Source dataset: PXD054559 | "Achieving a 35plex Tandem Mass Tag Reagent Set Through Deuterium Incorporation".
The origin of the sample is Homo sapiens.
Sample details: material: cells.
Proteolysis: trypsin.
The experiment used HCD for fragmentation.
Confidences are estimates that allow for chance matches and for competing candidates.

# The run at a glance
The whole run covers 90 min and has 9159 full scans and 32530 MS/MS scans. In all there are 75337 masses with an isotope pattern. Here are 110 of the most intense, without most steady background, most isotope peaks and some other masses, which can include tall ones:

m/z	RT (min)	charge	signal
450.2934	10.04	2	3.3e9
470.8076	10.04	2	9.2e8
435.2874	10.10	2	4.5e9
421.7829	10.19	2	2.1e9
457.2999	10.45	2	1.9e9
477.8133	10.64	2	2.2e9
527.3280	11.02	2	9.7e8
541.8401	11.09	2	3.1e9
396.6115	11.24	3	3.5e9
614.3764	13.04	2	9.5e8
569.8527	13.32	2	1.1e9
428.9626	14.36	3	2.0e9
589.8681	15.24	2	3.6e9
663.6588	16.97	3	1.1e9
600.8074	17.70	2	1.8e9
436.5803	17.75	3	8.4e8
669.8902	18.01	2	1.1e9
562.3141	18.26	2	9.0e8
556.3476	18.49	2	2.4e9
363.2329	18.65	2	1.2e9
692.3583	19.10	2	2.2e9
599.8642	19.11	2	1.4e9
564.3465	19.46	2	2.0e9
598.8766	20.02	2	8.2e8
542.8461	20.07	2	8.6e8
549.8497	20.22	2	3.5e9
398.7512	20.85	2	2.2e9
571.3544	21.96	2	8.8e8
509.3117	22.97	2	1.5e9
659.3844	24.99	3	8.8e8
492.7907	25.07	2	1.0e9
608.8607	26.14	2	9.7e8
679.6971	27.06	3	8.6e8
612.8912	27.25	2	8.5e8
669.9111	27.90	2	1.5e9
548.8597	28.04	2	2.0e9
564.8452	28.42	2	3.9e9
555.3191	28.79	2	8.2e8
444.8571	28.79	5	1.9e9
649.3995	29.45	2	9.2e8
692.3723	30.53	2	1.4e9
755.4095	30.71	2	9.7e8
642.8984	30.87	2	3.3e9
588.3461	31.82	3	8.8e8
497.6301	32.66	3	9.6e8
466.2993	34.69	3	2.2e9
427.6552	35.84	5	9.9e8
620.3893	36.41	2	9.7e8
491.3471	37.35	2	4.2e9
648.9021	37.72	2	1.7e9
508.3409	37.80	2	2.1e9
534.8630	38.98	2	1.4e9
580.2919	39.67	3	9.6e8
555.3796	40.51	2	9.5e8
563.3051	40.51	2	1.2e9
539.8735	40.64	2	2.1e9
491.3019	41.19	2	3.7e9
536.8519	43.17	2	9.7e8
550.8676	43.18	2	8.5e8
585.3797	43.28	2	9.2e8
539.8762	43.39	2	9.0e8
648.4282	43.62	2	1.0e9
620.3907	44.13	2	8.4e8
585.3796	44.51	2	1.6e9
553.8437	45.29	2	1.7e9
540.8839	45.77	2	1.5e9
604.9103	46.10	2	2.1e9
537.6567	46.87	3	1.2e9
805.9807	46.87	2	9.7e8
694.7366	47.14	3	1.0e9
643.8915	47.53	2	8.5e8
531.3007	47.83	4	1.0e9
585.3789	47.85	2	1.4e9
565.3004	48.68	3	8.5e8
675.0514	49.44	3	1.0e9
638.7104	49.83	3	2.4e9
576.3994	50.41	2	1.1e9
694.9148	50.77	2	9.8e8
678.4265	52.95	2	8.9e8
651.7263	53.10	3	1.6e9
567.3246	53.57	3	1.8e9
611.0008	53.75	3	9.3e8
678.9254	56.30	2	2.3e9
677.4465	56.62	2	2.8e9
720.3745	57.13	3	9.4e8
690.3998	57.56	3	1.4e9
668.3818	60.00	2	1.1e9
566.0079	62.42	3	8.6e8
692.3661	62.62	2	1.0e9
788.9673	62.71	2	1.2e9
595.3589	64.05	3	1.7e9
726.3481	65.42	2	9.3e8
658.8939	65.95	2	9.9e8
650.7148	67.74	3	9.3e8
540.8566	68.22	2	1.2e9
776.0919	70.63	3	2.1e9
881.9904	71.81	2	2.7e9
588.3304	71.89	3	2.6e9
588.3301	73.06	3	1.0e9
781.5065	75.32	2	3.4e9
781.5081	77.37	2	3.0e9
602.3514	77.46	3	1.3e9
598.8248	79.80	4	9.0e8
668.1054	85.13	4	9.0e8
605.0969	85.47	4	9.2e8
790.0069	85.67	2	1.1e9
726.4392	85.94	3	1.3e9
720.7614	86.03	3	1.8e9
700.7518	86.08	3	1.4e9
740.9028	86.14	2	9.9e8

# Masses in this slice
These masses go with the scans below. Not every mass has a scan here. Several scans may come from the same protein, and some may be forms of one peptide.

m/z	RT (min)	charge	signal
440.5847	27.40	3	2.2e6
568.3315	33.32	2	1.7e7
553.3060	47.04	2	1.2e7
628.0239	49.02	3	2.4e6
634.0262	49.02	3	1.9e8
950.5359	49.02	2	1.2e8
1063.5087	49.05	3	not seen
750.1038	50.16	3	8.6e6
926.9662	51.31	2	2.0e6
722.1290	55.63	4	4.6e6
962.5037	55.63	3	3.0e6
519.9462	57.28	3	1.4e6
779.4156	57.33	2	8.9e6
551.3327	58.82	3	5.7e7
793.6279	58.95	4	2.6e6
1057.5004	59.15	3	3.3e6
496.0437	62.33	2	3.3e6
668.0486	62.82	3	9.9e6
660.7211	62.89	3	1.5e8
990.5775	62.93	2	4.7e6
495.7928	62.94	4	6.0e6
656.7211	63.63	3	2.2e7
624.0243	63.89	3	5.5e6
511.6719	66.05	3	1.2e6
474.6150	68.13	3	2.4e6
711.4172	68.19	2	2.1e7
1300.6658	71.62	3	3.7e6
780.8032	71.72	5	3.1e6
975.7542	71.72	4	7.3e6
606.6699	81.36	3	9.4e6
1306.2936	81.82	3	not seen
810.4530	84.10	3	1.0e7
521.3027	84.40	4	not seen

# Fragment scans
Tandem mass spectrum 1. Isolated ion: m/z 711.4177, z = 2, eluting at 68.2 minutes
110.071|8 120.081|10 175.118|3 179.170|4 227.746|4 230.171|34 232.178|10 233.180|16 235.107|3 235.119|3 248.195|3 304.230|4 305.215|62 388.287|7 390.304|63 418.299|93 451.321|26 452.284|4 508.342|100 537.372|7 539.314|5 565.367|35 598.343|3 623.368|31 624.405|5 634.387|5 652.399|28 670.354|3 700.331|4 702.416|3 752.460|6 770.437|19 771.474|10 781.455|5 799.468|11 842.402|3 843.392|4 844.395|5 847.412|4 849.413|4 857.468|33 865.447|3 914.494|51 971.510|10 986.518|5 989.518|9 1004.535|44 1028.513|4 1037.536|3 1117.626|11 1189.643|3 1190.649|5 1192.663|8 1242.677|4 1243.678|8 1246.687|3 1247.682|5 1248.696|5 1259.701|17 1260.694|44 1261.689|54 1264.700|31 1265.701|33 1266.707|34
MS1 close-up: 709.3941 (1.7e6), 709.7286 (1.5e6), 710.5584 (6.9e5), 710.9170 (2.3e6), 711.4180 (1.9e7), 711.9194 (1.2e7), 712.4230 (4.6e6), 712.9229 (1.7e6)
Peak assignments: 451.321 = y1 +K[+304.2071] | 508.342 = y2 +G | 623.368 = y3 +D | 770.437 = y4 +F | 857.468 = y5 +S | 1004.535 = y6 +F | 418.299 = b1 +[+304.2071]-I | 565.367 = b2 +F | 652.399 = b3 +S | 799.468 = b4 +F | 914.494 = b5 +D | 971.510 = b6 +G | 986.518 = y6-H2O | 634.387 = b3-H2O | 781.455 = b4-H2O | 390.304 = a1 | 537.372 = a2 | 624.405 = a3 | 771.474 = a4 | 702.416 = prec-H2O^2 | 235.107 = internal FS | 120.081 = F immonium | 305.215 = tag ion
Shortlist:
  [+304.2071]-IFSFDGK[+304.2071] (confidence 0.99)

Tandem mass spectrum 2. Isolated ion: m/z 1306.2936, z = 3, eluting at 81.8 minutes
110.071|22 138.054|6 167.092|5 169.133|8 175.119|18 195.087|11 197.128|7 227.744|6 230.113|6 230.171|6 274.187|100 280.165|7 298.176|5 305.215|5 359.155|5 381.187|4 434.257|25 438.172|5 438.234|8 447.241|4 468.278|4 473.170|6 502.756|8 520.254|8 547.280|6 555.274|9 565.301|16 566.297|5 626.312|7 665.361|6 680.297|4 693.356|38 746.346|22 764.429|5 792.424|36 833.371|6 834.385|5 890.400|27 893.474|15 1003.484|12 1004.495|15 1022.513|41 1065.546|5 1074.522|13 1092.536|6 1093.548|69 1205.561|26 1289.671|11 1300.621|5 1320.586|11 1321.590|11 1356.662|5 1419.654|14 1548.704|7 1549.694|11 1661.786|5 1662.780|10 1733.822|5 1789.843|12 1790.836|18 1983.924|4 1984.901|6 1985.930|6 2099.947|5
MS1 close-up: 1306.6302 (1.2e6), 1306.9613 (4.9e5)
Peak assignments: 175.119 = y1 +R | 274.187 = y2 +V | 520.254 = y4 +MD | 746.346 = y6 +PE | 833.371 = y7 +S | 890.400 = y8 +G | 1003.484 = y9 +L | 1074.522 = y10 +A | 1205.561 = y11 +M | 1320.586 = y12 +D | 1419.654 = y13 +V | 1548.704 = y14 +E | 1661.786 = y15 +L | 1789.843 = y17 +GA | 1983.924 = y19 +GH | 434.257 = b1 +[+304.2071]-E | 565.301 = b2 +M | 693.356 = b3 +Q | 792.424 = b4 +V | 893.474 = b5 +T | 1022.513 = b6 +E | 1093.548 = b7 +A | 1289.671 = b9 +PV | 1092.536 = b18^2 | 547.280 = b2-H2O | 1004.495 = b6-H2O | 665.361 = a3 | 764.429 = a4 | 167.092 = internal GH-CO | 169.133 = internal PV-CO | 195.087 = internal GH | 197.128 = internal PV | 230.113 = internal TQ | 280.165 = internal PVT-H2O | 298.176 = internal PVT | 359.155 = internal TQE | 473.170 = internal PEMD | 555.274 = internal PVTQE | 626.312 = internal PVTQEA | 110.071 = H immonium | 305.215 = tag ion | 1321.590 = y12 13C | 1662.780 = y15 13C | 1790.836 = y17 13C
Shortlist:
  [+304.2071]-EMQVTEAPVTQEAVN[+0.9840]GHGALEVDMALGSPEMDVR at M+1 (confidence 0.85)

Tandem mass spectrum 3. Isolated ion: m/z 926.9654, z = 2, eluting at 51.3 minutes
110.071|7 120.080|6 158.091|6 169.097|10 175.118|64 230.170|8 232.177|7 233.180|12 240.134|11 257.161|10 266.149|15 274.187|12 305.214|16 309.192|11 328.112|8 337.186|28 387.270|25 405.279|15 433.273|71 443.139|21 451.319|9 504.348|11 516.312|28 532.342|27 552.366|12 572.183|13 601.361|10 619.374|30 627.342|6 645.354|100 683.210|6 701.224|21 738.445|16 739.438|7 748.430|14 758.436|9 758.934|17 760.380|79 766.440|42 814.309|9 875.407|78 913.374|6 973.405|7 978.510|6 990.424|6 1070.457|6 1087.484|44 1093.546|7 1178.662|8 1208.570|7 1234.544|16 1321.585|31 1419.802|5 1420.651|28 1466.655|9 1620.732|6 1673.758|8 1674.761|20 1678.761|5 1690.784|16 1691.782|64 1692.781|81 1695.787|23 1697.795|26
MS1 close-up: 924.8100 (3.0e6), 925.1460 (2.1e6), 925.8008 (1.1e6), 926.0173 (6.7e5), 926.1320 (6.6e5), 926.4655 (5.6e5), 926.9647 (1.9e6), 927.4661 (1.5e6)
Peak assignments: 175.118 = y1 +R | 274.187 = y2 +V | 387.270 = y3 +I | 516.312 = y4 +E | 645.354 = y5 +E | 760.380 = y6 +D | 875.407 = y7 +D | 1087.484 = y9 +PD | 1234.544 = y10 +F | 1321.585 = y11 +S | 1420.651 = y12 +V | 433.273 = b1 +[+304.2071]-Q | 532.342 = b2 +V | 619.374 = b3 +S | 766.440 = b4 +F | 978.510 = b6 +PD | 1093.546 = b7 +D | 1208.570 = b8 +D | 1466.655 = b10 +EE | 158.091 = y1-NH3 | 257.161 = y2-NH3 | 627.342 = y5-H2O | 973.405 = y8-NH3 | 1070.457 = y9-NH3 | 601.361 = b3-H2O | 748.430 = b4-H2O | 405.279 = a1 | 504.348 = a2 | 738.445 = a4 | 328.112 = internal PDD | 443.139 = internal PDDD | 572.183 = internal PDDDE | 701.224 = internal PDDDEE | 120.080 = F immonium | 305.214 = tag ion
Shortlist:
  [+304.2071]-QVSFPDDDEEIVR (confidence 0.99)

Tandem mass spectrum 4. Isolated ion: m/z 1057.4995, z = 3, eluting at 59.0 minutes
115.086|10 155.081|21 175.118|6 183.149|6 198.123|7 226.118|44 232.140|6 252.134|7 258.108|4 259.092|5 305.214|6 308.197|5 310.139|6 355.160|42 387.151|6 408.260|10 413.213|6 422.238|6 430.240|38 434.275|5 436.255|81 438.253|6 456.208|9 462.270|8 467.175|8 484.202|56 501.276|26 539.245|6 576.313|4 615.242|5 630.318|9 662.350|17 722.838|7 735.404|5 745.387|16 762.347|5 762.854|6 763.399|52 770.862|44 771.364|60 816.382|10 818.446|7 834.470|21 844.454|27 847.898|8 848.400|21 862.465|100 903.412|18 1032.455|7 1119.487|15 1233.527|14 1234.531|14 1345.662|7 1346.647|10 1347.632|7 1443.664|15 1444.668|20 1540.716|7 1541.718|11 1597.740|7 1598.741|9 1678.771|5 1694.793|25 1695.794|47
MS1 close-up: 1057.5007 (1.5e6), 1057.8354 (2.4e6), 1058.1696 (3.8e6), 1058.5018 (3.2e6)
Peak assignments: 175.118 = y1 +R | 232.140 = y2 +G | 430.240 = y4 +PT | 501.276 = y5 +A | 630.318 = y6 +E | 816.382 = y8 +GE | 903.412 = y9 +S | 1032.455 = y10 +E | 1119.487 = y11 +S | 1233.527 = y12 +N | 1443.664 = y14 +PL | 1540.716 = y15 +P | 770.862 = y15^2 | 1597.740 = y16 +G | 1694.793 = y17 +P | 847.898 = y17^2 | 436.255 = b1 +[+304.2071]-M | 662.350 = b3 +PE | 763.399 = b4 +T | 862.465 = b5 +V | 1345.662 = b9 | 413.213 = y4-NH3 | 762.347 = y15-NH3^2 | 745.387 = b4-H2O | 844.454 = b5-H2O | 408.260 = a1 | 735.404 = a4 | 834.470 = a5 | 155.081 = internal PG | 198.123 = internal PQ-CO | 226.118 = internal PQ | 252.134 = internal PGP | 258.108 = internal QE | 259.092 = internal EE | 308.197 = internal PPL | 355.160 = internal PQE | 387.151 = internal QEE | 422.238 = internal PPLN | 462.270 = internal PGPPL | 484.202 = internal PQEE | 576.313 = internal PGPPLN | 615.242 = internal PQEEM | 305.214 = tag ion | 762.854 = y15-NH3^2 13C | 771.364 = y15^2 13C | 1234.531 = y12 13C | 1444.668 = y14 13C | 1541.718 = y15 13C | 1598.741 = y16 13C | 1695.794 = y17 13C
Shortlist:
  [+304.2071]-MPETVPQEEMPGPPLNSESGEEAPTGR (confidence 0.99)

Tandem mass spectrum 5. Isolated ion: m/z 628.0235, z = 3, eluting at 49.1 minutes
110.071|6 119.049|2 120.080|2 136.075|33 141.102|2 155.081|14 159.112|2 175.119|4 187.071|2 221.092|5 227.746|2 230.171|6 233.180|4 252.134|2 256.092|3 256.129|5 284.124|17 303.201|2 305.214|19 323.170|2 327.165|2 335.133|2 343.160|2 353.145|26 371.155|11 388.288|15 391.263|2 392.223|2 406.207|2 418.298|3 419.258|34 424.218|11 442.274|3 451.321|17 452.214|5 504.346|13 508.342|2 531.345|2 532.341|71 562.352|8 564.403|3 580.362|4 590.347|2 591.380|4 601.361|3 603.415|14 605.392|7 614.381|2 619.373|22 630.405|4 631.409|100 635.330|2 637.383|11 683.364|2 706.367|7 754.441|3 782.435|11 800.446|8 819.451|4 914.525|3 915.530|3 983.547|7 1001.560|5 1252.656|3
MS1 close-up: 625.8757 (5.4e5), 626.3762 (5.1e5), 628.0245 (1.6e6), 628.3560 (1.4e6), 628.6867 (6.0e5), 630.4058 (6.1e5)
Peak assignments: none
Shortlist: no reliable match

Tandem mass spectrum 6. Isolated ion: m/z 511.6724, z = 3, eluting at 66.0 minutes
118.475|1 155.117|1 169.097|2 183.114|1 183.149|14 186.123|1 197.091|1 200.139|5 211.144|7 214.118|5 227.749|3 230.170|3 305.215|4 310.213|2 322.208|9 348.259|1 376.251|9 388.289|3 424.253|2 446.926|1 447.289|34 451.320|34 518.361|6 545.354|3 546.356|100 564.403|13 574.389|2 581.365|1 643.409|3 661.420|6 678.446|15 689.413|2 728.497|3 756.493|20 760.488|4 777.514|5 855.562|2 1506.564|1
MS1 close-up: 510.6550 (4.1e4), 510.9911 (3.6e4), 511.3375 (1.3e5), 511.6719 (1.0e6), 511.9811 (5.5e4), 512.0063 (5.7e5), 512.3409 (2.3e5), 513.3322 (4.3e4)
Peak assignments: 451.320 = y1 +K[+304.2071] | 564.403 = y2 +L | 678.446 = y3 +N | 777.514 = y4 +V | 376.251 = b1 +[+304.2071]-A | 447.289 = b2 +A | 546.356 = b3 +V | 643.409 = b4 +P | 756.493 = b5 +I | 855.562 = b6 +V | 661.420 = y3-NH3 | 760.488 = y4-NH3 | 348.259 = a1 | 518.361 = a3 | 728.497 = a5 | 183.149 = internal PI-CO | 186.123 = internal VN-CO | 211.144 = internal PI | 214.118 = internal VN | 310.213 = internal VPI | 424.253 = internal PIVN | 305.215 = tag ion
Shortlist:
  [+304.2071]-AAVPIVNLK[+304.2071] (confidence 0.99)

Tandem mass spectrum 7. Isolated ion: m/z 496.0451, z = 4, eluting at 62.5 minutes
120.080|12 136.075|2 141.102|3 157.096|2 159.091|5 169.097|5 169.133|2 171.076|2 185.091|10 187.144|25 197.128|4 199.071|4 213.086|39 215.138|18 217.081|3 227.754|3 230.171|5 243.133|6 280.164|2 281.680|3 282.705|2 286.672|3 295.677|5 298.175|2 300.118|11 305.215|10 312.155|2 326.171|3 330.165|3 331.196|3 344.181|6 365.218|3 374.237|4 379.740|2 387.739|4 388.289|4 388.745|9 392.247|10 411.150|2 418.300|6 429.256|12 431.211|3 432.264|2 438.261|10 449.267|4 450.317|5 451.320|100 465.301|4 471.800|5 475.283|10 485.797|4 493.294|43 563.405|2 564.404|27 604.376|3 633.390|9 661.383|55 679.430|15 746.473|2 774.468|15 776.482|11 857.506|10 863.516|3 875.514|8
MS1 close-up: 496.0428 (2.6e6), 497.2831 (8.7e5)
Peak assignments: 451.320 = y1 +K[+304.2071] | 564.404 = y2 +I | 282.705 = y2^2 | 679.430 = y3 +D | 776.482 = y4 +P | 388.745 = y4^2 | 863.516 = y5 +S | 432.264 = y5^2 | 392.247 = b1 +[+304.2071]-S | 493.294 = b2 +T | 661.383 = b4 +PA | 774.468 = b5 +I | 875.514 = b6 +T | 379.740 = y4-H2O^2 | 475.283 = b2-H2O | 857.506 = b6-H2O | 465.301 = a2 | 633.390 = a4 | 746.473 = a5 | 141.102 = internal PA-CO | 157.096 = internal SP-CO | 169.097 = internal PA | 185.091 = internal SP | 187.144 = internal IT-CO | 197.128 = internal IT-H2O | 199.071 = internal ES-H2O | 213.086 = internal PD | 215.138 = internal IT | 217.081 = internal ES | 243.133 = internal LE | 300.118 = internal SPD | 312.155 = internal LES-H2O | 326.171 = internal PDI | 330.165 = internal LES | 344.181 = internal TLE | 431.211 = internal TLES | 305.215 = tag ion
Shortlist:
  [+304.2071]-STPAITLESPDIK[+304.2071] at M+1 (confidence 0.99)

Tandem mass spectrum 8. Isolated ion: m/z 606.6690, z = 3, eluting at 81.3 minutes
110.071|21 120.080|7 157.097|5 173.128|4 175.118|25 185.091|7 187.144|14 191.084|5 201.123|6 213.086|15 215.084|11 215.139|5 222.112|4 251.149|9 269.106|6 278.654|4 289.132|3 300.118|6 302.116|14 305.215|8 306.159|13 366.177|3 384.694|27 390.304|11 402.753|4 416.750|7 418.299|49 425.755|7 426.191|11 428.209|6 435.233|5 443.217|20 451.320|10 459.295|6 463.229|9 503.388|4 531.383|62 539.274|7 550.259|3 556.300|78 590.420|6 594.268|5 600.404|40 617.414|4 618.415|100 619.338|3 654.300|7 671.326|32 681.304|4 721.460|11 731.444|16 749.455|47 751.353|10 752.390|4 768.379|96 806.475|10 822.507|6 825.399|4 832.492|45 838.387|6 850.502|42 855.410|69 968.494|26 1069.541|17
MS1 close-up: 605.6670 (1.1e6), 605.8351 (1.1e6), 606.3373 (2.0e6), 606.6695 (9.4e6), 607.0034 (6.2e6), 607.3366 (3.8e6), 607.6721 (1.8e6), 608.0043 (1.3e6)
Peak assignments: 175.118 = y1 +R | 306.159 = y2 +M | 443.217 = y3 +H | 222.112 = y3^2 | 556.300 = y4 +L | 278.654 = y4^2 | 671.326 = y5 +D | 768.379 = y6 +P | 384.694 = y6^2 | 855.410 = y7 +S | 428.209 = y7^2 | 968.494 = y8 +L | 1069.541 = y9 +T | 418.299 = b1 +[+304.2071]-L | 531.383 = b2 +L | 618.415 = b3 +S | 749.455 = b4 +M | 850.502 = b5 +T | 289.132 = y2-NH3 | 426.191 = y3-NH3 | 539.274 = y4-NH3 | 654.300 = y5-NH3 | 751.353 = y6-NH3 | 838.387 = y7-NH3 | 600.404 = b3-H2O | 731.444 = b4-H2O | 832.492 = b5-H2O | 390.304 = a1 | 503.388 = a2 | 590.420 = a3 | 721.460 = a4 | 822.507 = a5 | 157.097 = internal SP-CO | 173.128 = internal LS-CO | 185.091 = internal SP | 187.144 = internal TL-CO | 201.123 = internal LS | 213.086 = internal PD | 215.139 = internal TL | 251.149 = internal LH | 269.106 = internal HM | 300.118 = internal SPD | 366.177 = internal DLH | 463.229 = internal PDLH | 594.268 = internal PDLHM | 110.071 = H immonium | 305.215 = tag ion
Shortlist:
  [+304.2071]-LLSMTLSPDLHMR (confidence 0.99)

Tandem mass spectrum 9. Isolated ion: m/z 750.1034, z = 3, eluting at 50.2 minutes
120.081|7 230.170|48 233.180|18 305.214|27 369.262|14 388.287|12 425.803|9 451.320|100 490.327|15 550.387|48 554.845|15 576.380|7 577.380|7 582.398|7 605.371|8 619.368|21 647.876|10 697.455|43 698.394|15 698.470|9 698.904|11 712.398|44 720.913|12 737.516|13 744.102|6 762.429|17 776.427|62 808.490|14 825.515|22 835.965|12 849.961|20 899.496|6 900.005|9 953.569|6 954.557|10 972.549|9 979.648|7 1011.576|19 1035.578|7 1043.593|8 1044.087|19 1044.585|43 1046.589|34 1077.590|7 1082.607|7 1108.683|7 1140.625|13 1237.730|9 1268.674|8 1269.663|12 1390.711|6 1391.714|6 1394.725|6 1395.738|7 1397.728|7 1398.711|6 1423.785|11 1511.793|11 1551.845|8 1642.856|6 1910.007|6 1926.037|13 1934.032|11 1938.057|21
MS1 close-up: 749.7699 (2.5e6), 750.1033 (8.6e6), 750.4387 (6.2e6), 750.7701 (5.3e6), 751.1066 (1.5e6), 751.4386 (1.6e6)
Peak assignments: 451.320 = y1 +K[+304.2071] | 550.387 = y2 +V | 697.455 = y3 +F | 825.515 = y4 +Q | 954.557 = y5 +E | 1011.576 = y6 +G | 1140.625 = y7 +E | 1269.663 = y8 +E | 1398.711 = y9 +E | 1511.793 = y10 +L | 737.516 = b1 +[+304.2071]-K[+304.2071] | 369.262 = b1^2 | 425.803 = b2^2 +L | 979.648 = b3 +E | 490.327 = b3^2 | 1108.683 = b4 +E | 554.845 = b4^2 | 1237.730 = b5 +E | 619.368 = b5^2 | 647.876 = b6^2 +G | 1423.785 = b7 +E | 712.398 = b7^2 | 1551.845 = b8 +Q | 776.427 = b8^2 | 849.961 = b9^2 +F | 899.496 = b10^2 +V | 808.490 = y4-NH3 | 744.102 = prec-H2O^3 | 120.081 = F immonium | 305.214 = tag ion | 900.005 = b10^2 13C
Shortlist:
  [+304.2071]-K[+304.2071]LEEEGEQFVK[+304.2071] (confidence 0.99)

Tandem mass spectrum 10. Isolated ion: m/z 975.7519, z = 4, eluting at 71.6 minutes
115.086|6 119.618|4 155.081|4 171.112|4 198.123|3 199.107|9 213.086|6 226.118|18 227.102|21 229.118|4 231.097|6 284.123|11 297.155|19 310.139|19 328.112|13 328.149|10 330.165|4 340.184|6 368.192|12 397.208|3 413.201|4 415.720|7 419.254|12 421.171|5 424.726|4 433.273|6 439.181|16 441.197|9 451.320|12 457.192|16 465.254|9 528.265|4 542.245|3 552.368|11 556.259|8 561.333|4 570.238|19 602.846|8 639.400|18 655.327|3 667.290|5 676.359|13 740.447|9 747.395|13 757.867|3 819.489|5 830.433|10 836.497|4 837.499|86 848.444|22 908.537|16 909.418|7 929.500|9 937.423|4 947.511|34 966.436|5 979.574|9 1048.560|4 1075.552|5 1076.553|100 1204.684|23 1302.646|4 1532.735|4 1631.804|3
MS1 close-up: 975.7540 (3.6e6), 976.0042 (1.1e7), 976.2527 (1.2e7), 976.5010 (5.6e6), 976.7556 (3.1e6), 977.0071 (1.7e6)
Peak assignments: 451.320 = y1 +K[+304.2071] | 552.368 = y2 +T | 639.400 = y3 +S | 740.447 = y4 +T | 837.499 = y5 +P | 419.254 = y5^2 | 908.537 = y6 +A | 979.574 = y7 +A | 1204.684 = y9 +PQ | 602.846 = y9^2 | 433.273 = b1 +[+304.2071]-Q | 561.333 = b2 +Q | 676.359 = b3 +D | 747.395 = b4 +A | 848.444 = b5 +T | 947.511 = b6 +V | 1076.553 = b7 +E | 1302.646 = b9 +PE | 1532.735 = b11 +TE | 1631.804 = b12 +V | 819.489 = y5-H2O | 830.433 = b5-H2O | 929.500 = b6-H2O | 1048.560 = a7 | 155.081 = internal GP | 171.112 = internal PT-CO | 198.123 = internal PQ-CO | 199.107 = internal PT | 213.086 = internal PD | 226.118 = internal PQ | 227.102 = internal EP | 229.118 = internal VE | 231.097 = internal ET | 284.123 = internal GPE | 297.155 = internal PQA | 310.139 = internal PET-H2O | 328.112 = internal PDD | 328.149 = internal PET | 330.165 = internal TVE | 340.184 = internal PEL | 368.192 = internal PQAA | 397.208 = internal GPEL | 441.197 = internal LPDD | 457.192 = internal EPET | 556.259 = internal PETEV | 570.238 = internal PDDLE | 655.327 = internal PETEVV | 667.290 = internal PELPDD
Shortlist:
  [+304.2071]-QQDATVEPETEVVGPELPDDLEPQAAPTSTK[+304.2071] (confidence 0.99)

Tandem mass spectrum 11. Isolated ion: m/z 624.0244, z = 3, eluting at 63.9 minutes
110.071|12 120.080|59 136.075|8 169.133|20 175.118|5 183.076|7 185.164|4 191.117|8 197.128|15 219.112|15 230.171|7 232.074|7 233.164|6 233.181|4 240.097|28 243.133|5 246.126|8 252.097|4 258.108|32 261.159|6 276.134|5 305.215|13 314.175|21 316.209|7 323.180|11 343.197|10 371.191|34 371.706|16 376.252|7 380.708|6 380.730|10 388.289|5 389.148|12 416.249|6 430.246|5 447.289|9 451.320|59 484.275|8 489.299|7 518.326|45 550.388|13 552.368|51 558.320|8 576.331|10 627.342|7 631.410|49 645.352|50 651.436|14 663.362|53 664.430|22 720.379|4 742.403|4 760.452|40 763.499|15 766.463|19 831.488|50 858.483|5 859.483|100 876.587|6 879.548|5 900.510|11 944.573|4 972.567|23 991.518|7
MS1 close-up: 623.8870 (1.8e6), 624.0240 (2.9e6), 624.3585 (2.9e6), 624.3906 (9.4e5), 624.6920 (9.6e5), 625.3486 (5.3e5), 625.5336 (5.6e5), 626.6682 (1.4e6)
Peak assignments: 451.320 = y1 +K[+304.2071] | 552.368 = y2 +T | 651.436 = y3 +V | 766.463 = y4 +D | 879.548 = y5 +L | 376.252 = b1 +[+304.2071]-A | 447.289 = b2 +A | 518.326 = b3 +A | 631.410 = b4 +L | 760.452 = b5 +E | 831.488 = b6 +A | 991.518 = b7 +C[+57.0215] | 389.148 = internal C[+57.0215]LD | 305.215 = tag ion
Shortlist:
  [+304.2071]-AAALEAC[+57.0215]LDVTK[+304.2071] (confidence 0.99)

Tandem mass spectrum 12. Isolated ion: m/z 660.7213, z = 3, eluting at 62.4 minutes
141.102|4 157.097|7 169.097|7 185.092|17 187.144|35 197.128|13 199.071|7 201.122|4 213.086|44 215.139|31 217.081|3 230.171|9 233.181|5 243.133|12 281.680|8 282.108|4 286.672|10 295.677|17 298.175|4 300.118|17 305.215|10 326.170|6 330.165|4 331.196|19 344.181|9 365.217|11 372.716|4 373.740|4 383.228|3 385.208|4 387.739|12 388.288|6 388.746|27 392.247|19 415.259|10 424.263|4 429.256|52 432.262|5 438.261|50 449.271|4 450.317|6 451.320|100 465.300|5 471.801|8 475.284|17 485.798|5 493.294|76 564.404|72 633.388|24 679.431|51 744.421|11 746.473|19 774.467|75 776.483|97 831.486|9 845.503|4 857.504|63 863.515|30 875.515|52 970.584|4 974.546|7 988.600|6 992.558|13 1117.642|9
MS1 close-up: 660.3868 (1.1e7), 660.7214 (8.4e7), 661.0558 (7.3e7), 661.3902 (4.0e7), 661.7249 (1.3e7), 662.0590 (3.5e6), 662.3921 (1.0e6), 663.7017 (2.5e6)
Peak assignments: 451.320 = y1 +K[+304.2071] | 564.404 = y2 +I | 679.431 = y3 +D | 776.483 = y4 +P | 388.746 = y4^2 | 863.515 = y5 +S | 432.262 = y5^2 | 992.558 = y6 +E | 392.247 = b1 +[+304.2071]-S | 493.294 = b2 +T | 774.467 = b5 +PAI | 875.515 = b6 +T | 988.600 = b7 +L | 1117.642 = b8 +E | 845.503 = y5-H2O | 974.546 = y6-H2O | 475.284 = b2-H2O | 857.504 = b6-H2O | 970.584 = b7-H2O | 465.300 = a2 | 746.473 = a5 | 141.102 = internal PA-CO | 157.097 = internal SP-CO | 169.097 = internal PA | 185.092 = internal SP | 187.144 = internal IT-CO | 197.128 = internal IT-H2O | 199.071 = internal ES-H2O | 213.086 = internal PD | 215.139 = internal IT | 217.081 = internal ES | 243.133 = internal LE | 282.108 = internal SPD-H2O | 300.118 = internal SPD | 326.170 = internal PDI | 330.165 = internal LES | 344.181 = internal TLE | 383.228 = internal TPAI | 305.215 = tag ion
Shortlist:
  [+304.2071]-STPAITLESPDIK[+304.2071] (confidence 0.99)

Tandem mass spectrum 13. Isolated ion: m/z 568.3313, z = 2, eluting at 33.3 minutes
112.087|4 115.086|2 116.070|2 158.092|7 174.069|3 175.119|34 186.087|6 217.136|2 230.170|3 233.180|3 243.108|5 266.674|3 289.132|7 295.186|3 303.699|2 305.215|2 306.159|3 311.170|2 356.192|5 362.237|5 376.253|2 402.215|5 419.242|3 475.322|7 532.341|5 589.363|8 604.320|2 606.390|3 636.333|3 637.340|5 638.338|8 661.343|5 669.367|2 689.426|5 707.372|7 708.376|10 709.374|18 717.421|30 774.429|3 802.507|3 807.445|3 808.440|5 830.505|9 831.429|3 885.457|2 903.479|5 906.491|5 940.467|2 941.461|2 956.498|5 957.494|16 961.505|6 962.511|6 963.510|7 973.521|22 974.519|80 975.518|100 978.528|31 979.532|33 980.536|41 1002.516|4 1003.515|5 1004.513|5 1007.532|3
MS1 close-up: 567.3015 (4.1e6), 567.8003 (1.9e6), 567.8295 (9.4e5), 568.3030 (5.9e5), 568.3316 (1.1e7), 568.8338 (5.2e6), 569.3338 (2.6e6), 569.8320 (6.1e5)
Peak assignments: 175.119 = y1 +R | 306.159 = y2 +M | 419.242 = y3 +L | 604.320 = y5 +GQ | 661.343 = y6 +G | 774.429 = y7 +L | 362.237 = b1 +[+304.2071]-G | 475.322 = b2 +L | 532.341 = b3 +G | 589.363 = b4 +G | 717.421 = b5 +Q | 830.505 = b6 +L | 158.092 = y1-NH3 | 289.132 = y2-NH3 | 402.215 = y3-NH3 | 689.426 = a5 | 802.507 = a6 | 243.108 = internal GGQ | 356.192 = internal LGGQ | 112.087 = R-NH3 immonium | 305.215 = tag ion
Shortlist:
  [+304.2071]-GLGGQLMR (confidence 0.99)

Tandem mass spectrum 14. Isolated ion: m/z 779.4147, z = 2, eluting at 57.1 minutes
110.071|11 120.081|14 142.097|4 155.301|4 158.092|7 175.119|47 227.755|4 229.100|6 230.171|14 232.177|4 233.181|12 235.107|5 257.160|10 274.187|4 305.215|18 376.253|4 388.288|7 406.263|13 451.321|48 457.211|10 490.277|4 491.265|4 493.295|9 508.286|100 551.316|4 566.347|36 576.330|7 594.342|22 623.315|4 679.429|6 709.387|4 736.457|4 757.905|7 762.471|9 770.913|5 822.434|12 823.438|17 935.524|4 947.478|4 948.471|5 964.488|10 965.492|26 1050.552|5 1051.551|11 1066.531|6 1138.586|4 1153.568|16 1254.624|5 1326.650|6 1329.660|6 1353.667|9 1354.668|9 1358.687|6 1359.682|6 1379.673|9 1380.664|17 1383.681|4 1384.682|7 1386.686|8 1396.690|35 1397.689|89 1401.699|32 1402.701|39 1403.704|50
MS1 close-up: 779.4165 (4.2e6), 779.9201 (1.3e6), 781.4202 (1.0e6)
Peak assignments: 175.119 = y1 +R | 274.187 = y2 +V | 508.286 = y4 +SF | 623.315 = y5 +D | 964.488 = y8 +PMI | 406.263 = b1 +[+304.2071]-T | 493.295 = b2 +S | 594.342 = b3 +T | 822.434 = b5 +PM | 935.524 = b6 +I | 1050.552 = b7 +D | 158.092 = y1-NH3 | 257.160 = y2-NH3 | 490.277 = y4-H2O | 491.265 = y4-NH3 | 576.330 = b3-H2O | 566.347 = a3 | 770.913 = prec-NH3^2 | 457.211 = internal PMID | 120.081 = F immonium | 305.215 = tag ion
Shortlist:
  [+304.2071]-TSTPMIDSFVR (confidence 0.99)

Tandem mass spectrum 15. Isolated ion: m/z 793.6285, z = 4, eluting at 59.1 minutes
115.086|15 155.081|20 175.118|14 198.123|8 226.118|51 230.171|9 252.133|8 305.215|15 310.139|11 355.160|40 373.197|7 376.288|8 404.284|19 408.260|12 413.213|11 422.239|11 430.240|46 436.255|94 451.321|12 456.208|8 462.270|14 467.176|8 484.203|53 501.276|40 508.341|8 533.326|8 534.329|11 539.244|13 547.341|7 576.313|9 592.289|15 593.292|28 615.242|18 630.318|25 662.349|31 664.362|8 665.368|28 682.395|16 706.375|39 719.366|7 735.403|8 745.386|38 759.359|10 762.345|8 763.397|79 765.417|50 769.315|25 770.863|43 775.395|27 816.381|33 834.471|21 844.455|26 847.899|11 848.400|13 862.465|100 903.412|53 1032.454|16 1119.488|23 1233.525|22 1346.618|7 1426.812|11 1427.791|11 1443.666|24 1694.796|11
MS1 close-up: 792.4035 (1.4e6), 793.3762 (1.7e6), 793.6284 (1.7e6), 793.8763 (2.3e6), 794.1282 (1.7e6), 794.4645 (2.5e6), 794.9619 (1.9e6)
Peak assignments: 175.118 = y1 +R | 430.240 = y4 +PTG | 501.276 = y5 +A | 630.318 = y6 +E | 759.359 = y7 +E | 816.381 = y8 +G | 903.412 = y9 +S | 1032.454 = y10 +E | 1119.488 = y11 +S | 1233.525 = y12 +N | 1346.618 = y13 +L | 1443.666 = y14 +P | 770.863 = y15^2 +P | 1694.796 = y17 +PG | 847.899 = y17^2 | 436.255 = b1 +[+304.2071]-M | 662.349 = b3 +PE | 763.397 = b4 +T | 862.465 = b5 +V | 413.213 = y4-NH3 | 762.345 = y15-NH3^2 | 745.386 = b4-H2O | 844.455 = b5-H2O | 408.260 = a1 | 735.403 = a4 | 834.471 = a5 | 155.081 = internal PG | 198.123 = internal PQ-CO | 226.118 = internal PQ | 252.133 = internal PGP | 355.160 = internal PQE | 422.239 = internal PPLN | 462.270 = internal PGPPL | 484.203 = internal PQEE | 576.313 = internal PGPPLN | 615.242 = internal PQEEM | 305.215 = tag ion | 848.400 = y17^2 13C
Shortlist:
  [+304.2071]-MPETVPQEEMPGPPLNSESGEEAPTGR at M+1 (confidence 0.98)

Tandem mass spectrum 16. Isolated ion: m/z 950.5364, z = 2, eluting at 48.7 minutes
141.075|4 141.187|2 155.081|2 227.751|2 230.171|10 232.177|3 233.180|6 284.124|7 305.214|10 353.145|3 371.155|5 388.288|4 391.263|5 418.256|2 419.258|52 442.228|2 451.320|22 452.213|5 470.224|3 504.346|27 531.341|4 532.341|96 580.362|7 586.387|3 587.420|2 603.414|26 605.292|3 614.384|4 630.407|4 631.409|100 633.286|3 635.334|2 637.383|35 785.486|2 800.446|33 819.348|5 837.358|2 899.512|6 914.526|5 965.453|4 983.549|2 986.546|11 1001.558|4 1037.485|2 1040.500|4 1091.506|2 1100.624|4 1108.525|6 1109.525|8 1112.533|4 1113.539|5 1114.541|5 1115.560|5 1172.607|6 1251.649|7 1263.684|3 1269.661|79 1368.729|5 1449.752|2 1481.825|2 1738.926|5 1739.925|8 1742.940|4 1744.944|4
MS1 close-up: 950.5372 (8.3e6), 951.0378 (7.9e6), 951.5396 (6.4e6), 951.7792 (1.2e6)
Peak assignments: 451.320 = y1 +K[+304.2071] | 580.362 = y2 +E | 637.383 = y3 +G | 800.446 = y4 +Y | 899.512 = y5 +V | 986.546 = y6 +S | 1172.607 = y8 +GE | 1269.661 = y9 +P | 635.334 = y9^2 | 1368.729 = y10 +V | 1481.825 = y11 +L | 419.258 = b1 +[+304.2071]-N | 532.341 = b2 +L | 631.409 = b3 +V | 785.486 = b5 +PG | 914.526 = b6 +E | 1001.558 = b7 +S | 1100.624 = b8 +V | 1263.684 = b9 +Y | 1449.752 = b11 +GE | 1251.649 = y9-H2O | 614.384 = b3-NH3 | 983.549 = b7-H2O | 391.263 = a1 | 504.346 = a2 | 603.414 = a3 | 155.081 = internal PG | 284.124 = internal PGE | 371.155 = internal PGES | 470.224 = internal PGESV | 633.286 = internal PGESVY | 305.214 = tag ion
Shortlist:
  [+304.2071]-NLVPGESVYGEK[+304.2071] (confidence 0.99)

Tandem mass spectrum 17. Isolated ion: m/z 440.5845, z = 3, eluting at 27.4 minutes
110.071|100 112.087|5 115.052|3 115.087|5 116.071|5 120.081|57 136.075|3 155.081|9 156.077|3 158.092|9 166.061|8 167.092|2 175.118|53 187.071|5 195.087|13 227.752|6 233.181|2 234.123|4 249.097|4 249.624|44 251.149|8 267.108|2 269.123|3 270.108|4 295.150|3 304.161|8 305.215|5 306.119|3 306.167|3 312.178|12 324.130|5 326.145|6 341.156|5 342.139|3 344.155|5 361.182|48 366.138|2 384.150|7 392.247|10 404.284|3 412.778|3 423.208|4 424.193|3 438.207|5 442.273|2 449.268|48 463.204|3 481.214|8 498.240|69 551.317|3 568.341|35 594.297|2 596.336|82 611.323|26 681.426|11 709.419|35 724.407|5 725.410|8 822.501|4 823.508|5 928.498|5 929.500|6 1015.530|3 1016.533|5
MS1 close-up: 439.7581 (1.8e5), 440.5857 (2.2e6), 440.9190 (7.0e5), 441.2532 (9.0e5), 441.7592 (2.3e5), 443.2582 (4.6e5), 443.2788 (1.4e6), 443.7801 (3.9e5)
Peak assignments: 175.118 = y1 +R | 304.161 = y2 +E | 361.182 = y3 +G | 498.240 = y4 +H | 249.624 = y4^2 | 611.323 = y5 +I | 306.167 = y5^2 | 724.407 = y6 +L | 928.498 = y8 +GF | 392.247 = b1 +[+304.2071]-S | 449.268 = b2 +G | 596.336 = b3 +F | 709.419 = b4 +L | 822.501 = b5 +I | 158.092 = y1-NH3 | 344.155 = y3-NH3 | 481.214 = y4-NH3 | 594.297 = y5-NH3 | 568.341 = a3 | 681.426 = a4 | 167.092 = internal HG-CO | 187.071 = internal GE | 195.087 = internal HG | 251.149 = internal IH | 306.119 = internal HGE-H2O | 324.130 = internal HGE | 110.071 = H immonium | 112.087 = R-NH3 immonium | 120.081 = F immonium | 305.215 = tag ion
Shortlist:
  [+304.2071]-SGFLIHGER (confidence 0.99)

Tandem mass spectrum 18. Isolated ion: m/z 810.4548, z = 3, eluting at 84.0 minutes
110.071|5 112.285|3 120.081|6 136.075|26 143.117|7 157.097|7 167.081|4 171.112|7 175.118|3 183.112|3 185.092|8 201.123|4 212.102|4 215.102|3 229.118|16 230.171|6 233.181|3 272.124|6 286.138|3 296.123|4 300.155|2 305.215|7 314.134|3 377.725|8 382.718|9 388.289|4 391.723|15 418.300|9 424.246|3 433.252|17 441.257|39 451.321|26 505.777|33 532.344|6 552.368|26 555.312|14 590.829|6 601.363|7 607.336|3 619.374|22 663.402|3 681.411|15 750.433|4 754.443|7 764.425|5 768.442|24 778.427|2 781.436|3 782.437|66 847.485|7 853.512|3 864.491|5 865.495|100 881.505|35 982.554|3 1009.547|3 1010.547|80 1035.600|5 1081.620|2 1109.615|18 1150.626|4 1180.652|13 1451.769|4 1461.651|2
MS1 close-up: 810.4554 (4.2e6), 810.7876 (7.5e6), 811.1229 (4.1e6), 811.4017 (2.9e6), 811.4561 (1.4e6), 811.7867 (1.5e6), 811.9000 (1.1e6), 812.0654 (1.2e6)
Peak assignments: 451.321 = y1 +K[+304.2071] | 552.368 = y2 +T | 681.411 = y3 +E | 768.442 = y4 +S | 865.495 = y5 +P | 433.252 = y5^2 | 1035.600 = y7 +GL | 1150.626 = y8 +D | 418.300 = b1 +[+304.2071]-I | 532.344 = b2 +N | 619.374 = b3 +S | 782.437 = b4 +Y | 881.505 = b5 +V | 1010.547 = b6 +E | 1109.615 = b7 +V | 1180.652 = b8 +A | 1451.769 = b11 +VDG | 663.402 = y3-H2O | 750.433 = y4-H2O | 847.485 = y5-H2O | 424.246 = y5-H2O^2 | 601.363 = b3-H2O | 764.425 = b4-H2O | 754.443 = a4 | 853.512 = a5 | 982.554 = a6 | 1081.620 = a7 | 143.117 = internal VA-CO | 157.097 = internal PS-CO | 167.081 = internal PS-H2O | 171.112 = internal VA | 185.092 = internal PS | 201.123 = internal VE-CO | 215.102 = internal VD | 229.118 = internal VE | 272.124 = internal VDG | 286.138 = internal AVD | 296.123 = internal PSE-H2O | 300.155 = internal EVA | 314.134 = internal PSE | 136.075 = Y immonium | 305.215 = tag ion
Shortlist:
  [+304.2071]-INSYVEVAVDGLPSETK[+304.2071] (confidence 0.99)

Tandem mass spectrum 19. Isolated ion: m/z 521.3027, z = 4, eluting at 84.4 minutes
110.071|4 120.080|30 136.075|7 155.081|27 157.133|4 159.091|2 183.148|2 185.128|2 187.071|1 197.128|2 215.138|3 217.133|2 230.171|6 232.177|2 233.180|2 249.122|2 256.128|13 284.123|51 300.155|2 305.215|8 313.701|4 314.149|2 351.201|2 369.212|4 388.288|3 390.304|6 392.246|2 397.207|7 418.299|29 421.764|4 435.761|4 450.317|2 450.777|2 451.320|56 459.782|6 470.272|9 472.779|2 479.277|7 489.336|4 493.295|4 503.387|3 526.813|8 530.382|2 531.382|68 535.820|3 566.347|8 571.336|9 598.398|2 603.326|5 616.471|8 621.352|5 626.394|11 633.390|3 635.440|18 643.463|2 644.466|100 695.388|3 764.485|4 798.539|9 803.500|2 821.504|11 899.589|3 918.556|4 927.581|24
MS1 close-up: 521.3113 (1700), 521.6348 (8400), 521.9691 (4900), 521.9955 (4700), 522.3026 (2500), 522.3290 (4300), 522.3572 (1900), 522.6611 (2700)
Peak assignments: 451.320 = y1 +K[+304.2071] | 566.347 = y2 +D | 695.388 = y3 +E | 418.299 = b1 +[+304.2071]-L | 489.336 = b2 +A | 626.394 = b3 +H | 313.701 = b3^2 | 435.761 = b5^2 +PF | 479.277 = b6^2 +S | 535.820 = b7^2 +L | 571.336 = b8^2 +A | 470.272 = b6-H2O^2 | 526.813 = b7-H2O^2 | 390.304 = a1 | 598.398 = a3 | 110.071 = H immonium | 120.080 = F immonium | 305.215 = tag ion
Shortlist:
  [+304.2071]-LAHPFSLAVFEDK[+304.2071] (confidence 0.99)

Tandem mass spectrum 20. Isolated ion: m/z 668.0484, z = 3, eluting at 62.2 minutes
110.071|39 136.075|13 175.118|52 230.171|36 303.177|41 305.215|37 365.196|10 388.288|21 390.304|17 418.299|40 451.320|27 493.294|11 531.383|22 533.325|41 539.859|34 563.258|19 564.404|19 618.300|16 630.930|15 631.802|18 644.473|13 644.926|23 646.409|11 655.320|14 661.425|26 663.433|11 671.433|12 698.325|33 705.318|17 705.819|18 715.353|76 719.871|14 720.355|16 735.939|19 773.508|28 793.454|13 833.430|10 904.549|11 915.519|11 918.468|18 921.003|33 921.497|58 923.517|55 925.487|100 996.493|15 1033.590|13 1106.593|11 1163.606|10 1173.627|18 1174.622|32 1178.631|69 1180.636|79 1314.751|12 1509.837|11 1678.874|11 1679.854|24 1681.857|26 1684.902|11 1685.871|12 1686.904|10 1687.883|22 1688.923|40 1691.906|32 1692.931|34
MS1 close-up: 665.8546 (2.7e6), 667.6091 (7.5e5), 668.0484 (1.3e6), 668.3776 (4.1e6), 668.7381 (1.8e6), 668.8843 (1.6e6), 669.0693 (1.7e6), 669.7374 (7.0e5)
Peak assignments: none
Shortlist: no peptide assigned

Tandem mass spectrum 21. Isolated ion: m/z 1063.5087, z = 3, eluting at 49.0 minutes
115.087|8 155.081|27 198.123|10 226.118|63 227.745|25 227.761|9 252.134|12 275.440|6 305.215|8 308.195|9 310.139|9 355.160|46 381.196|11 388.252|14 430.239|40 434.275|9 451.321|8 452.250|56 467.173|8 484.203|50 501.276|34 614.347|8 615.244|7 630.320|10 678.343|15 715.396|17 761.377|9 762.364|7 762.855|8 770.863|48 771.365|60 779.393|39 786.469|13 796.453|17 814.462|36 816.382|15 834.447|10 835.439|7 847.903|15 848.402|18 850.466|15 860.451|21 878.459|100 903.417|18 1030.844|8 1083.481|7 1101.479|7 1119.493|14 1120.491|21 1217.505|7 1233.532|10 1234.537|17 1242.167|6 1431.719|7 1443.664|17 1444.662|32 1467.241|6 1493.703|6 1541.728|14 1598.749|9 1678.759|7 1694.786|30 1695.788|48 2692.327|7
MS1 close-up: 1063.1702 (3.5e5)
Peak assignments: 430.239 = y4 | 501.276 = y5 +A | 630.320 = y6 +E | 816.382 = y8 +GE | 903.417 = y9 +S | 1119.493 = y11 +SE | 1233.532 = y12 +N | 1443.664 = y14 +PL | 770.863 = y15^2 +P | 1694.786 = y17 +PG | 847.903 = y17^2 | 452.250 = b1 +[+304.2071]-M[+15.9949] | 678.343 = b3 +PE | 779.393 = b4 +T | 878.459 = b5 +V | 1101.479 = y11-H2O | 614.347 = b3-CH4SO | 715.396 = b4-CH4SO | 761.377 = b4-H2O | 814.462 = b5-CH4SO | 860.451 = b5-H2O | 850.466 = a5 | 155.081 = internal PG | 198.123 = internal PQ-CO | 226.118 = internal PQ | 252.134 = internal PGP | 308.195 = internal PPL | 355.160 = internal PQE | 484.203 = internal PQEE | 615.244 = internal PQEEM | 305.215 = tag ion | 771.365 = y15^2 13C | 848.402 = y17^2 13C | 1120.491 = y11 13C | 1234.537 = y12 13C | 1444.662 = y14 13C | 1695.788 = y17 13C
Shortlist:
  [+304.2071]-M[+15.9949]PETVPQEEMPGPPLNSESGEEAPTGR at M+2 (confidence 0.95)

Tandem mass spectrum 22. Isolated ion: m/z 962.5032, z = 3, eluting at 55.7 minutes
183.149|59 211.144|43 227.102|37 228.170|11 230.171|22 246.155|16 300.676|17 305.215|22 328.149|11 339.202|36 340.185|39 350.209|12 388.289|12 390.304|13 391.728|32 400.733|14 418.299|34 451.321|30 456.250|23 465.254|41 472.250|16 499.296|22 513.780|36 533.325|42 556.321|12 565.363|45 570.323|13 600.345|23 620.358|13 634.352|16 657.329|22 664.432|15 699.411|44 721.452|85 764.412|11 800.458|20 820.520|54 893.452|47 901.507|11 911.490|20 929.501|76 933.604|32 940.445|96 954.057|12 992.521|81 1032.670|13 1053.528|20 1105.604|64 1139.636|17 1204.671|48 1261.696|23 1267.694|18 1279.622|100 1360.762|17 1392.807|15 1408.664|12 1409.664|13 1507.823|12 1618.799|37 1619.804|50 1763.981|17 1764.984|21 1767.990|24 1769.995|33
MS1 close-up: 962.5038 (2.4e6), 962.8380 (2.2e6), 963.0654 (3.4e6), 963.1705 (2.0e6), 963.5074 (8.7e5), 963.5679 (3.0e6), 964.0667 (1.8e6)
Peak assignments: 246.155 = y2 +AR | 472.250 = y4 +PE | 657.329 = y6 +GQ | 940.445 = y9 +PGE | 1053.528 = y10 +L | 1279.622 = y12 +PE | 1408.664 = y13 +E | 1618.799 = y15 +PL | 499.296 = b2 +[+304.2071]-GH | 600.345 = b3 +T | 300.676 = b3^2 | 699.411 = b4 +V | 350.209 = b4^2 | 800.458 = b5 +T | 400.733 = b5^2 | 929.501 = b6 +E | 465.254 = b6^2 | 513.780 = b7^2 +P | 1139.636 = b8 +I | 570.323 = b8^2 | 1267.694 = b9 +Q | 634.352 = b9^2 | 391.728 = b5-H2O^2 | 911.490 = b6-H2O | 456.250 = b6-H2O^2 | 901.507 = a6 | 328.149 = internal TEP | 339.202 = internal PIQ | 340.185 = internal EPI | 305.215 = tag ion | 1409.664 = y13 13C | 1619.804 = y15 13C
Shortlist:
  [+304.2071]-GHTVTEPIQPLEPELPGEGQPEAR (confidence 0.99)

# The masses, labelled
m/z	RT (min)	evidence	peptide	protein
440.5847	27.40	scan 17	[+304.2071]-SGFLIHGER	SPRED2
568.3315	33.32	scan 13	[+304.2071]-GLGGQLMR	TBCD
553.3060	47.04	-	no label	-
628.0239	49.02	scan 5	no label	-
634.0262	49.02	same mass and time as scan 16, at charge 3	[+304.2071]-NLVPGESVYGEK[+304.2071]	FBL
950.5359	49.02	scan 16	[+304.2071]-NLVPGESVYGEK[+304.2071]	FBL
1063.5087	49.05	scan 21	[+304.2071]-M[+15.9949]PETVPQEEMPGPPLNSESGEEAPTGR at M+2	POLR1G
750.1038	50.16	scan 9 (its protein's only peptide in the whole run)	[+304.2071]-K[+304.2071]LEEEGEQFVK[+304.2071]	SCP2 (rests on one peptide)
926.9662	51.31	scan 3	[+304.2071]-QVSFPDDDEEIVR	SPRED2
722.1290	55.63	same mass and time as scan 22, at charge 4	[+304.2071]-GHTVTEPIQPLEPELPGEGQPEAR	POLR1G
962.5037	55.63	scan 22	[+304.2071]-GHTVTEPIQPLEPELPGEGQPEAR	POLR1G
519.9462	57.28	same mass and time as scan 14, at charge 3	[+304.2071]-TSTPMIDSFVR	USP10
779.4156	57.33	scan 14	[+304.2071]-TSTPMIDSFVR	USP10
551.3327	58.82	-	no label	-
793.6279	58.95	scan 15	[+304.2071]-MPETVPQEEMPGPPLNSESGEEAPTGR at M+1	POLR1G
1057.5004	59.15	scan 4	[+304.2071]-MPETVPQEEMPGPPLNSESGEEAPTGR	POLR1G
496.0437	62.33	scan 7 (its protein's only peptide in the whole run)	[+304.2071]-STPAITLESPDIK[+304.2071] at M+1	CYB5R3 (rests on one peptide)
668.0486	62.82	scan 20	no label	-
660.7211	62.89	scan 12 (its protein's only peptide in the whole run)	[+304.2071]-STPAITLESPDIK[+304.2071]	CYB5R3 (rests on one peptide)
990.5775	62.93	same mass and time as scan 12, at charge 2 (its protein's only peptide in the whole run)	[+304.2071]-STPAITLESPDIK[+304.2071]	CYB5R3 (rests on one peptide)
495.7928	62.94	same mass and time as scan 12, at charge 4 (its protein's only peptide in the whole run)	[+304.2071]-STPAITLESPDIK[+304.2071]	CYB5R3 (rests on one peptide)
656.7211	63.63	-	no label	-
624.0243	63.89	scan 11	[+304.2071]-AAALEAC[+57.0215]LDVTK[+304.2071]	NSRP1
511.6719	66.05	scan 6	[+304.2071]-AAVPIVNLK[+304.2071]	COL18A1
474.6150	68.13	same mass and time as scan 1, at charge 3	[+304.2071]-IFSFDGK[+304.2071]	COL18A1
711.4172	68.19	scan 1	[+304.2071]-IFSFDGK[+304.2071]	COL18A1
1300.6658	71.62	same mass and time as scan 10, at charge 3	[+304.2071]-QQDATVEPETEVVGPELPDDLEPQAAPTSTK[+304.2071]	POLR1G
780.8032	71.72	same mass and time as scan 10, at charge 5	[+304.2071]-QQDATVEPETEVVGPELPDDLEPQAAPTSTK[+304.2071]	POLR1G
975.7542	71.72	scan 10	[+304.2071]-QQDATVEPETEVVGPELPDDLEPQAAPTSTK[+304.2071]	POLR1G
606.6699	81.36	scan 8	[+304.2071]-LLSMTLSPDLHMR	TBCD
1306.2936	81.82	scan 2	[+304.2071]-EMQVTEAPVTQEAVN[+0.9840]GHGALEVDMALGSPEMDVR at M+1	POLR1G
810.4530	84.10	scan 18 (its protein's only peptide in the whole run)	[+304.2071]-INSYVEVAVDGLPSETK[+304.2071]	WWP2 (rests on one peptide)
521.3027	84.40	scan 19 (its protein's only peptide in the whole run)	[+304.2071]-LAHPFSLAVFEDK[+304.2071]	LDLR (rests on one peptide)

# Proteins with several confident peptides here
- Scans 1 and 6: 2 peptides of Collagen alpha-1(XVIII) chain (COL18A1, P39060). These scans cover residues 1638-1646 and 1671-1677 of its 1754 residues.
- Scans 2, 4, 10, 15, 21 and 22: 4 peptides of DNA-directed RNA polymerase I subunit RPA34 (POLR1G, O15446). These scans cover residues 178-211, 392-422, 431-454 and 472-498 of its 510 residues.
- Scans 3 and 17: 2 peptides of Sprouty-related, EVH1 domain-containing protein 2 (SPRED2, Q7Z698). These scans cover residues 55-63 and 204-216 of its 418 residues.
- Scans 8 and 13: 2 peptides of Tubulin-specific chaperone D (TBCD, Q9BTW9). These scans cover residues 606-618 and 670-677 of its 1192 residues.